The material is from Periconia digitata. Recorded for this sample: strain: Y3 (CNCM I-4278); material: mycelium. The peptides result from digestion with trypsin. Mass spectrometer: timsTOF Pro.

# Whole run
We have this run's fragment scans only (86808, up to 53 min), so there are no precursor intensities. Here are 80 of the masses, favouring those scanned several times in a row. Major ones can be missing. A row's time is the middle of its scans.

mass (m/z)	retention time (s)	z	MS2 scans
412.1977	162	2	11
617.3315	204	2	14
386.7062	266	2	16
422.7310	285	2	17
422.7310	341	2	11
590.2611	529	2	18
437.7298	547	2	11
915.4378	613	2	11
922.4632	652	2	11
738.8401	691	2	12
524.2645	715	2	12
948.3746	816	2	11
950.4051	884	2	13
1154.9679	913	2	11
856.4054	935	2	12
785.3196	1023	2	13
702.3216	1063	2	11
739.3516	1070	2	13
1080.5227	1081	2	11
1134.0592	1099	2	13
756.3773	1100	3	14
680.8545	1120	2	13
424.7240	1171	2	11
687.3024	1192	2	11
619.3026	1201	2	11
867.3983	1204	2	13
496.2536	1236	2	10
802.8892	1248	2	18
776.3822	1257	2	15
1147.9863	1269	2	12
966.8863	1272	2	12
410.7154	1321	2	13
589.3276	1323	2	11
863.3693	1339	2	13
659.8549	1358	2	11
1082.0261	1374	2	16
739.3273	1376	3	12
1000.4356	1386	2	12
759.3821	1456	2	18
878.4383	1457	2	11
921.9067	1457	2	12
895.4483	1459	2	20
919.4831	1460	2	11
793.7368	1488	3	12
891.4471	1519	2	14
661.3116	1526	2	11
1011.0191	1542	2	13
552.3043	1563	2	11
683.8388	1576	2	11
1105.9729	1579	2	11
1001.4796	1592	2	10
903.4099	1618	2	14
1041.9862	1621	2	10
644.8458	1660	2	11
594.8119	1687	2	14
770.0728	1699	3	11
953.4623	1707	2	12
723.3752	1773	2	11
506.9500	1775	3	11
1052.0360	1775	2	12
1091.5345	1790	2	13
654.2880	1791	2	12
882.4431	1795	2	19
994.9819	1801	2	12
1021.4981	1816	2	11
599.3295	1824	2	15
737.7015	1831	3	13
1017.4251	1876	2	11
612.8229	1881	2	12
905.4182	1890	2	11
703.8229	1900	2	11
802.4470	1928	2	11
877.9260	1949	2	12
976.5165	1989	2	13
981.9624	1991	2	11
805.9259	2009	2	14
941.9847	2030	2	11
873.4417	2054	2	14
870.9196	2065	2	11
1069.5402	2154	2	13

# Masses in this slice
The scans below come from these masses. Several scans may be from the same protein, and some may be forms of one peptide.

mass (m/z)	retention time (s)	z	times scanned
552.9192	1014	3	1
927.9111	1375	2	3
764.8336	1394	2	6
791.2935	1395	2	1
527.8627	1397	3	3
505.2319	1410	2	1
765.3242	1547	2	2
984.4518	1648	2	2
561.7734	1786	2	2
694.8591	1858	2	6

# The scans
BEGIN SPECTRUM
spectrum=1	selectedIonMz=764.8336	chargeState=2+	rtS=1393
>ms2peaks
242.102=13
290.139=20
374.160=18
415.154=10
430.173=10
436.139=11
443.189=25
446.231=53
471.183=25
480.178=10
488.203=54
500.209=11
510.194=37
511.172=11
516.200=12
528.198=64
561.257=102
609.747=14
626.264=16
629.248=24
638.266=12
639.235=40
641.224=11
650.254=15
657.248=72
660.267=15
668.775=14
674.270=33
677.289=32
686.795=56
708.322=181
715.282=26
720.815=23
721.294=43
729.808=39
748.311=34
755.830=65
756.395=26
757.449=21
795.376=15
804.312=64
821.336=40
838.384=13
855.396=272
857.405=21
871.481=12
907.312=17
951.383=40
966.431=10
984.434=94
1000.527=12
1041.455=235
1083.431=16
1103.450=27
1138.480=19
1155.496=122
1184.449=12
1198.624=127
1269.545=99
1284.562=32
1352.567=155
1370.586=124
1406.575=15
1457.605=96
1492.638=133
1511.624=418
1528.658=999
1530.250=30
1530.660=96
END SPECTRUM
First choice: ASTNNGEFFDGVDR
Assignment confidence: secure, 99%
Protein: Catalase-peroxidase (katG, A0A9W4U6S2)
Assigned peaks: y2 290.139, b4 374.160, int(NNGE) 415.154, y4 446.231, b5-NH3 471.183, b5 488.203, b6-NH3 528.198, y5 561.257, y11-H2O++ 626.264, b7-NH3 657.248, b7 674.270, y12-NH3++ 677.289, y6 708.322, precursor-H2O++ 755.830, b8-NH3 804.312, b8 821.336, y7 855.396, b9-NH3 951.383, y8-H2O 966.431, y8 984.434, y9 1041.455, b10 1083.431, y10-NH3 1138.480, y10 1155.496, y11 1269.545, y12-H2O 1352.567, y12 1370.586, y13 1457.605, precursor 1528.658

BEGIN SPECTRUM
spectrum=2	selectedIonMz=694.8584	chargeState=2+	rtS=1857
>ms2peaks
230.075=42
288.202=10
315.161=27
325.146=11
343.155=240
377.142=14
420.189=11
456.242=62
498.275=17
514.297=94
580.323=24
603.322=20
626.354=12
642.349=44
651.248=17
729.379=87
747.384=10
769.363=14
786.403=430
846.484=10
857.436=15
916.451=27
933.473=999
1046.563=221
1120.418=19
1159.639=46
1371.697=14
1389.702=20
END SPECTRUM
First choice: NDLIFGSQPELR
Assignment confidence: secure, 99%
Protein: Catalase-peroxidase (katG, A0A9W4U6S2)
Assigned peaks: b2 230.075, y2 288.202, a3 315.161, b3-H2O 325.146, b3 343.155, b4 456.242, y4 514.297, y10++ 580.323, b5 603.322, y5 642.349, y6 729.379, y7 786.403, y8-NH3 916.451, y8 933.473, y9 1046.563, y10 1159.639

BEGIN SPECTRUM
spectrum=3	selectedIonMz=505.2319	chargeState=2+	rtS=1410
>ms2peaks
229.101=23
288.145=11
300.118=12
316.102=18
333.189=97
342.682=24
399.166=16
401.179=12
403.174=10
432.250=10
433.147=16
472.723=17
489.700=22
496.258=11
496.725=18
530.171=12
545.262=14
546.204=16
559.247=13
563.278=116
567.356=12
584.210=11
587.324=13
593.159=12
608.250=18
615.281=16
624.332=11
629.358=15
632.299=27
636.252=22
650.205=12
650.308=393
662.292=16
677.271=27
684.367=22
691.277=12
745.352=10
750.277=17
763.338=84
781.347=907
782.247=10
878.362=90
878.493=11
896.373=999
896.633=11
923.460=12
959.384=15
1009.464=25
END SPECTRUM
First choice: LDMSTEWK
Assignment confidence: secure, 99%
Protein: Catalase-peroxidase (katG, A0A9W4U6S2)
Assigned peaks: y2 333.189, y4-H2O 545.262, y4 563.278, y5-H2O 632.299, y5 650.308, b6 677.271, y6-H2O 763.338, y6 781.347, y7-H2O 878.362, y7 896.373

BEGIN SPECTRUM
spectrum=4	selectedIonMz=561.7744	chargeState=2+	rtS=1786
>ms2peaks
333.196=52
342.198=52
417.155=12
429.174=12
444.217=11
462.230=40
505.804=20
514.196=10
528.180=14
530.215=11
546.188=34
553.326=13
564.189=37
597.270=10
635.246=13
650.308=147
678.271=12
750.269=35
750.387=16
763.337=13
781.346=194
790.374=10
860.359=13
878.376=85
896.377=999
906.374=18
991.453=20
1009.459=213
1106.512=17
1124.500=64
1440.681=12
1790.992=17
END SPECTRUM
Against scan 3, the neutral mass is about 113.09 Da heavier. The peaks in common include scan 3's y2, y5, y6 and y7. Shifted by that mass: that scan's b6 to 790.374 (b7 here).
First choice: LLDMSTEWK
Assignment confidence: secure, 99%
Protein: Catalase-peroxidase (katG, A0A9W4U6S2)
Assigned peaks: y2 333.196, b3 342.198, y3-H2O 444.217, y3 462.230, y5 650.308, y6-H2O 763.337, y6 781.346, b7 790.374, y7-H2O 878.376, y7 896.377, y8-H2O 991.453, y8 1009.459

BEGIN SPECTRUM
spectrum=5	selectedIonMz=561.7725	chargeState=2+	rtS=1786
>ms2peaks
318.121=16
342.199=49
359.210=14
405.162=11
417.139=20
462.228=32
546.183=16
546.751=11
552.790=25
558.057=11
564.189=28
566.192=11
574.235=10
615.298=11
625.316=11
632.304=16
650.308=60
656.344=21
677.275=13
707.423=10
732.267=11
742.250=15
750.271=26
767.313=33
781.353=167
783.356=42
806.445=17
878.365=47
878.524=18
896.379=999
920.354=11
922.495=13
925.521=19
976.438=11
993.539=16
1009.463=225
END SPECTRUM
The same precursor as scan 4 and at about the same time. Recurring here: that scan's b3, y3, y5, y6, y7 and y8.
First choice: LLDMSTEWK
Assignment confidence: secure, 99%
Protein: Catalase-peroxidase (katG, A0A9W4U6S2)
Assigned peaks: b3 342.199, y3 462.228, y5-H2O 632.304, y5 650.308, y6 781.353, y7-H2O 878.365, y7 896.379, b8 976.438, y8 1009.463

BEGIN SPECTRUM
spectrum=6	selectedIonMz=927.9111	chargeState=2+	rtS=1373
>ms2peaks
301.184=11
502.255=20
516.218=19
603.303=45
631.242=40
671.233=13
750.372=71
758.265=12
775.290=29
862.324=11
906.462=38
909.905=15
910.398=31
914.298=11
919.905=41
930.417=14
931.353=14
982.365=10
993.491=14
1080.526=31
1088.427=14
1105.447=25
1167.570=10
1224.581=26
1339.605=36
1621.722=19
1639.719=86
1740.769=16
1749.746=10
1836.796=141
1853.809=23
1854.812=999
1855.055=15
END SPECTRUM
First choice: NTNWDGSSSGVFTNSPGK
Assignment confidence: secure, 99%
Protein: Catalase-peroxidase (katG, A0A9W4U6S2)
Assigned peaks: y3 301.184, y5 502.255, b4 516.218, y6 603.303, b5 631.242, b6-NH3 671.233, y7 750.372, b7-NH3 758.265, b7 775.290, b8 862.324, y9 906.462, b9-H2O 931.353, y10 993.491, y11 1080.526, b11-NH3 1088.427, b11 1105.447, y12 1167.570, y13 1224.581, y14 1339.605, y16-H2O 1621.722, y16 1639.719, y17 1740.769, precursor 1854.812

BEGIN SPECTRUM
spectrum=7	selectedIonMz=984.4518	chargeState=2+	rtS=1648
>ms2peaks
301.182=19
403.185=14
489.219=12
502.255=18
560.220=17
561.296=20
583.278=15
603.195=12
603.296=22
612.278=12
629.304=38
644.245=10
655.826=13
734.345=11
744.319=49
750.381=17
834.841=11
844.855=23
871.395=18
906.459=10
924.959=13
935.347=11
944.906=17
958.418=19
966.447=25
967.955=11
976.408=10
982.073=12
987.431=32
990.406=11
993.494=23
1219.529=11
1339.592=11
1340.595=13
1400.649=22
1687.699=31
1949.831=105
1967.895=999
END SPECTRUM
Compared with scan 6, this peptide measures about 113.08 Da heavier. Shared peaks include scan 6's y3, y5, y6, y7, y9, y10 and y14. Shifted by that mass: that scan's b4 to 629.304 (b5 here), b5 to 744.319 (b6 here).
First choice: LNTNWDGSSSGVFTNSPGK
Assignment confidence: probable, 90%
Protein: Catalase-peroxidase (katG, A0A9W4U6S2)
Assigned peaks: y3 301.182, y5 502.255, y6 603.296, b5-NH3 612.278, b5 629.304, b6 744.319, y7 750.381, y9 906.459, y10 993.494, y14 1339.592, y14 isotope 1340.595, precursor 1967.895

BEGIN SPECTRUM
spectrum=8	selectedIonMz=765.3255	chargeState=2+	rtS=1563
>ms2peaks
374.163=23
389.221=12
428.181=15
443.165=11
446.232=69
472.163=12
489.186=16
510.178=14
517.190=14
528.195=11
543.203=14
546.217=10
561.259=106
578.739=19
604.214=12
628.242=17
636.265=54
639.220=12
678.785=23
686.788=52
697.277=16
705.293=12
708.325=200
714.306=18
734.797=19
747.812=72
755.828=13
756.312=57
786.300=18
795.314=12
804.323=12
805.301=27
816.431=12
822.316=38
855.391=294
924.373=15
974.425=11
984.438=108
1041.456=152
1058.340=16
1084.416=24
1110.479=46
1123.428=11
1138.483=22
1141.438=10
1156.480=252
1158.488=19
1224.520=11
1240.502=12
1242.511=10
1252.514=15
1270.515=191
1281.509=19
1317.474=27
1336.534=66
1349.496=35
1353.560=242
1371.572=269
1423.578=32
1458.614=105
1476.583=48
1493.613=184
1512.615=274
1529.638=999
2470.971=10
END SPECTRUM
Relative to scan 1, this peptide measures about 0.98 Da heavier. Shared peaks include that scan's b4, y4, y5, y6, y7, y8 and y9. Moved by the same mass: that scan's b5 to 489.186, b8 to 822.316, b10 to 1084.416, y10 to 1156.480, y11 to 1270.515.
First choice: ASTNN[Deamidated]GEFFDGVDR
Assignment confidence: secure, 99%
Protein: Catalase-peroxidase (katG, A0A9W4U6S2)
Assigned peaks: b4 374.163, y4 446.232, b5-NH3 472.163, b5 489.186, b6-H2O 528.195, b6 546.217, y5 561.259, y10++ 578.739, y6 708.325, precursor-H2O++ 756.312, b8-H2O 804.323, b8-NH3 805.301, b8 822.316, y7 855.391, y8 984.438, y9 1041.456, b10 1084.416, b11-H2O 1123.428, y10-H2O 1138.483, b11 1141.438, y10 1156.480, b12 1240.502, y11-H2O 1252.514, y11 1270.515, y12-H2O 1353.560, y12 1371.572, y13 1458.614, precursor 1529.638

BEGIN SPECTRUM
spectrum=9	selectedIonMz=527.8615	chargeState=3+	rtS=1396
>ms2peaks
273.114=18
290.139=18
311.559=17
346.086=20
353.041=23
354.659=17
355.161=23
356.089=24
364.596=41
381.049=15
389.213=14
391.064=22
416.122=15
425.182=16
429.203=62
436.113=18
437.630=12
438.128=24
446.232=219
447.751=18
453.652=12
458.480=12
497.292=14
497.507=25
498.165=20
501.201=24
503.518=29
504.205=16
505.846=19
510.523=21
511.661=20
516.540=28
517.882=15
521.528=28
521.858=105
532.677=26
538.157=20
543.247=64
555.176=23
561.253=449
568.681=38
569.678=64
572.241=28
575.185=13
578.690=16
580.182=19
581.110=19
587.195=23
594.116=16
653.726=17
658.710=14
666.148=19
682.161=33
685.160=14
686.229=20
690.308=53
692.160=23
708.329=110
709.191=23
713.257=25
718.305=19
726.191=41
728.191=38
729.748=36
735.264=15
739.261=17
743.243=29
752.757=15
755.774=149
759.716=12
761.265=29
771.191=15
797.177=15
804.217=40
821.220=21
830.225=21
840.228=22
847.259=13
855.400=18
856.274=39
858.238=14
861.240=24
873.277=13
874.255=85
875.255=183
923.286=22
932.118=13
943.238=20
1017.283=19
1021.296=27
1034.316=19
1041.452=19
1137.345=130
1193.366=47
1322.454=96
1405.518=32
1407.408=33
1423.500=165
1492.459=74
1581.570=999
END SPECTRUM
Relative to scan 1, this peptide measures about 52.91 Da heavier. Shared peaks include that scan's y4, y5, y6 and y7. Shifted by that mass: that scan's b8 to 874.255, y11 to 1322.454, y12 to 1423.500.
First choice: ASTNNGEFFDGVDR plus an iron(III) ion in place of three protons (+52.911 Da), site not determined
Assignment confidence: probable, 90%
Protein: Catalase-peroxidase (katG, A0A9W4U6S2)
Assigned peaks: y2-NH3 273.114, y3 389.213, y4-NH3 429.203, y4 446.232, precursor-H2O+++ 521.858, y5-H2O 543.247, y5 561.253, y6-H2O 690.308, y6 708.329, y13++ 755.774, y7 855.400, b8 874.255, b11 1193.366, y11 1322.454, y12-H2O 1405.518, y12 1423.500, precursor 1581.570

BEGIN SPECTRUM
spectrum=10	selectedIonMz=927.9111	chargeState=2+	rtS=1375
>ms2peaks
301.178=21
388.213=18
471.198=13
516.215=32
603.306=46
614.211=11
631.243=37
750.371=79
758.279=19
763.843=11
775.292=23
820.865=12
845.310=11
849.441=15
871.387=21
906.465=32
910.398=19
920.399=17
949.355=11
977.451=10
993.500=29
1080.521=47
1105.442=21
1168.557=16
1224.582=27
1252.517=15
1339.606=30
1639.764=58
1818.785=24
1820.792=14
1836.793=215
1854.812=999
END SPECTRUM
The same precursor as scan 6 and at about the same time. Recurring here: that scan's b11, y6, y7, y9, y10, y11, y13 and y14.
First choice: NTNWDGSSSGVFTNSPGK
Assignment confidence: secure, 99%
Protein: Catalase-peroxidase (katG, A0A9W4U6S2)
Assigned peaks: y4 388.213, b4 516.215, y6 603.306, b5-NH3 614.211, b5 631.243, y7 750.371, b7-NH3 758.279, b7 775.292, b8-NH3 845.310, y8 849.441, y9 906.465, b9 949.355, y10 993.500, y11 1080.521, b11 1105.442, y13 1224.582, b12 1252.517, y14 1339.606, precursor 1854.812

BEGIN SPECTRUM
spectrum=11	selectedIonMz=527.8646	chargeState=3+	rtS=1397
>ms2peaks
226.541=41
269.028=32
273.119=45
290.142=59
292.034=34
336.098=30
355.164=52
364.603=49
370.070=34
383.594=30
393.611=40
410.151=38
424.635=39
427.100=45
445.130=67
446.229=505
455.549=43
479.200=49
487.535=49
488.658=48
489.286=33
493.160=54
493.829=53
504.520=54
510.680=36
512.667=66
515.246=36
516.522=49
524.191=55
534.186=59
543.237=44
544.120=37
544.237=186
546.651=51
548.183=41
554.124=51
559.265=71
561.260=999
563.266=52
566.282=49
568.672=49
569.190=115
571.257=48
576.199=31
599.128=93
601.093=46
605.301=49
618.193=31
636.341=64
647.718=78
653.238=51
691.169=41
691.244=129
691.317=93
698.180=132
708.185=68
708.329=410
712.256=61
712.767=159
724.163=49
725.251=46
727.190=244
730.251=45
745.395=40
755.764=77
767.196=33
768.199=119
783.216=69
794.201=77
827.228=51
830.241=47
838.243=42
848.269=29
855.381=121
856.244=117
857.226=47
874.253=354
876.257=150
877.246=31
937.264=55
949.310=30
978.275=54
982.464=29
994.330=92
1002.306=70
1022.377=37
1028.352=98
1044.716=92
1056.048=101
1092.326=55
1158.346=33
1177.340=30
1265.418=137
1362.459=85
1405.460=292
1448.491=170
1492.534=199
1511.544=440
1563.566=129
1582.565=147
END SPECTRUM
Same precursor as scan 9 and at about the same time. Shared peaks include that scan's b8, y4, y5, y6 and y13++.
First choice: ASTNNGEFFDGVDR plus an iron(III) ion in place of three protons (+52.911 Da), site not determined
Assignment confidence: probable, 90%
Protein: Catalase-peroxidase (katG, A0A9W4U6S2)
Assigned peaks: y2-NH3 273.119, y2 290.142, y4 446.229, y5-NH3 544.237, y5 561.260, y6-NH3 691.317, y6 708.329, y12++ 712.256, b7 727.190, y13++ 755.764, b8-H2O 856.244, b8-NH3 857.226, b8 874.253, y13-H2O 1492.534

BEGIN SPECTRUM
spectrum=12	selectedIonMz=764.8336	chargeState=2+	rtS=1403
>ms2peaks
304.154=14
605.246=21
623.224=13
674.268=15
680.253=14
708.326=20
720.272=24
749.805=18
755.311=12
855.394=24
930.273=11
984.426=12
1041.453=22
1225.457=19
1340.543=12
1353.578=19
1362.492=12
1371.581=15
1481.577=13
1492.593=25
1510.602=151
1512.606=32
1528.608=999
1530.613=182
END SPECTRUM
Same precursor as scan 1 and at about the same time. The peaks in common include scan 1's b7, y6, y7, y8 and y9.
First choice: ASTNNGEFFDGVDR
Assignment confidence: probable, 90%
Protein: Catalase-peroxidase (katG, A0A9W4U6S2)
Assigned peaks: b7 674.268, y6 708.326, y7 855.394, y8 984.426, y9 1041.453

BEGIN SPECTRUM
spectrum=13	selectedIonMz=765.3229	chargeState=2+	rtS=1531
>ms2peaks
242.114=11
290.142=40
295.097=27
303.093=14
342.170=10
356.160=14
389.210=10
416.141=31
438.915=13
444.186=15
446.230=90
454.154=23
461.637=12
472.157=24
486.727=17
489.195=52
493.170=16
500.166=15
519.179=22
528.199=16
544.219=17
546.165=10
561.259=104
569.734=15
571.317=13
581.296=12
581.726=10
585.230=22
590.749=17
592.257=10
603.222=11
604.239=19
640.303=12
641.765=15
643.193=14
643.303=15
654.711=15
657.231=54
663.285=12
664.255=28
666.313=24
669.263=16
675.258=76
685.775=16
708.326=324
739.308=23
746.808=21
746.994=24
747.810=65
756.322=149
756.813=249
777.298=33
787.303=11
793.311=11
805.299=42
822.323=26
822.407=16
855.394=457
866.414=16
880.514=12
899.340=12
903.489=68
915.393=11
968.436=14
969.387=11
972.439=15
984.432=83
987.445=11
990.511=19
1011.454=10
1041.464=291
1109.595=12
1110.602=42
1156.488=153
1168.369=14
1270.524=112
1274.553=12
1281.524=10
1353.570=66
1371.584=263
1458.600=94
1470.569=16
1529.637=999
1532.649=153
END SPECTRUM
The same precursor as scan 8. Recurring here: scan 8's y6, y7, y8, y9, y10, y11, y12 and y13.
First choice: ASTNN[Deamidated]GEFFDGVDR
Assignment confidence: secure, 99%
Protein: Catalase-peroxidase (katG, A0A9W4U6S2)
Assigned peaks: b3-H2O 242.114, y2 290.142, b4-H2O 356.160, y3 389.210, int(NN[Deamidated]GE) 416.141, y4 446.230, b5-NH3 472.157, b5 489.195, b6-H2O 528.199, y5 561.259, y10-H2O++ 569.734, b7-H2O 657.231, b7 675.258, y6 708.326, precursor-H2O++ 756.322, precursor-NH3++ 756.813, b8-NH3 805.299, b8 822.323, y7 855.394, b9 969.387, y8 984.432, y9 1041.464, y10 1156.488, y11 1270.524, y12-H2O 1353.570, y12 1371.584, y13 1458.600, precursor 1529.637

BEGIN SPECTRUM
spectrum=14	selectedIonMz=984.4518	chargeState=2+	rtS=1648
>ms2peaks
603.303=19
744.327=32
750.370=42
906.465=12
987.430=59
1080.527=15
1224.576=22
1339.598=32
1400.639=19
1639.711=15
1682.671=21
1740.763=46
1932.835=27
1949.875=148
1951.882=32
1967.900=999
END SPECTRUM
Same precursor as scan 7 and at about the same time. Recurring here: that scan's b6, y6, y7, y9 and y14.
First choice: LNTNWDGSSSGVFTNSPGK
Assignment confidence: probable, 90%
Protein: Catalase-peroxidase (katG, A0A9W4U6S2)
Assigned peaks: y6 603.303, b6 744.327, y7 750.370, y9 906.465, y11 1080.527, y13 1224.576, y14 1339.598, y16 1639.711, y17 1740.763, precursor 1967.900

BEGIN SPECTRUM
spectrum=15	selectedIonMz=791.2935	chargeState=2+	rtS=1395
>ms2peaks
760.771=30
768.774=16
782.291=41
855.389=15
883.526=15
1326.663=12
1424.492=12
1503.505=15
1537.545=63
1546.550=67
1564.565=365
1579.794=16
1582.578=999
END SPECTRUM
First choice: ASTNNGEFFDGVDR with an iron(III) ion in place of three protons (+52.911 Da); the site is not settled
Assignment confidence: uncertain, 40%
Protein: Catalase-peroxidase (katG, A0A9W4U6S2), if the peptide is right
Assigned peaks: precursor-H2O++ 782.291, y7 855.389

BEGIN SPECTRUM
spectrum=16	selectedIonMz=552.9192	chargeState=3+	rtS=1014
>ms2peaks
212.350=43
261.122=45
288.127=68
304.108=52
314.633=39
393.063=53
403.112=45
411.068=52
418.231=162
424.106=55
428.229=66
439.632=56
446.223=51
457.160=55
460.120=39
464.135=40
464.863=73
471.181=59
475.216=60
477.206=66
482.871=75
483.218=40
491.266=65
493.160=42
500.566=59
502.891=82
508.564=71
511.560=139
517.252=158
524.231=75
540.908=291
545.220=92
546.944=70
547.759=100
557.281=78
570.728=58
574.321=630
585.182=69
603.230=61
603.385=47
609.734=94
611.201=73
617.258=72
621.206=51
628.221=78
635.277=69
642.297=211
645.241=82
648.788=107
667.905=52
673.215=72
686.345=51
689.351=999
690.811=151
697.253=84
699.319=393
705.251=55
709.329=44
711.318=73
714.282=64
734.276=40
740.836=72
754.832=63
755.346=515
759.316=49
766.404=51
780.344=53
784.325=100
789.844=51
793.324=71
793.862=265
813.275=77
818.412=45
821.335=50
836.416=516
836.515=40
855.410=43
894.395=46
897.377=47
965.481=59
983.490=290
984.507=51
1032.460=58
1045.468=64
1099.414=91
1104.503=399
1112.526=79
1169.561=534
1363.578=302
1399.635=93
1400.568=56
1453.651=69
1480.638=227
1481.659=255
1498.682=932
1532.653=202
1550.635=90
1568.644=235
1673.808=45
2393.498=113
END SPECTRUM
Against scan 1, this peptide measures about 128.08 Da heavier. Shared peaks include scan 1's b8. Shifted by that mass: scan 1's y2 to 418.231 (y3 here), y4 to 574.321 (y5 here), y5 to 689.351 (y6 here), y6 to 836.416 (y7 here), y7 to 983.490 (y8 here).
First choice: ASTNNGEFFDGVDRK
Assignment confidence: secure, 99%
Protein: Catalase-peroxidase (katG, A0A9W4U6S2)
Assigned peaks: y3 418.231, b5-NH3 471.181, b6 545.220, y9-H2O++ 547.759, y5 574.321, y11++ 642.297, y6 689.351, y12-NH3++ 690.811, y12++ 699.319, y13-H2O++ 740.836, y7-H2O 818.412, b8 821.335, y7 836.416, y8-H2O 965.481, y8 983.490, y9 1112.526, y10 1169.561, y13-NH3 1481.659, y13 1498.682

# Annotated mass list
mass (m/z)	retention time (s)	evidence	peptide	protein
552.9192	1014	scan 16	ASTNNGEFFDGVDRK	katG
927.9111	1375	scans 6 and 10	NTNWDGSSSGVFTNSPGK	katG
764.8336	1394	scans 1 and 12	ASTNNGEFFDGVDR	katG
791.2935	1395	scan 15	ASTNNGEFFDGVDR with an iron(III) ion in place of three protons (+52.911 Da) (unlocalised) (only a guess)	katG, if the peptide is right
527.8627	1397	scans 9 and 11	ASTNNGEFFDGVDR with an iron(III) ion in place of three protons (+52.911 Da); the site is not settled	katG
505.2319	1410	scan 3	LDMSTEWK	katG
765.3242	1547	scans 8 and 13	ASTNN[Deamidated]GEFFDGVDR	katG
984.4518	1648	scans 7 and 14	LNTNWDGSSSGVFTNSPGK	katG
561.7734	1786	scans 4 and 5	LLDMSTEWK	katG
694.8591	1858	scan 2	NDLIFGSQPELR	katG

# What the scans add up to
- Scans 1, 2, 3, 4, 5, 6, 7, 8, 9, 10, 11, 12, 13, 14 and 16: 7 peptides of Catalase-peroxidase (katG, A0A9W4U6S2). These scans cover residues 640-658, 667-690 and 701-712 of its 757 residues. Scan 15 may belong here too.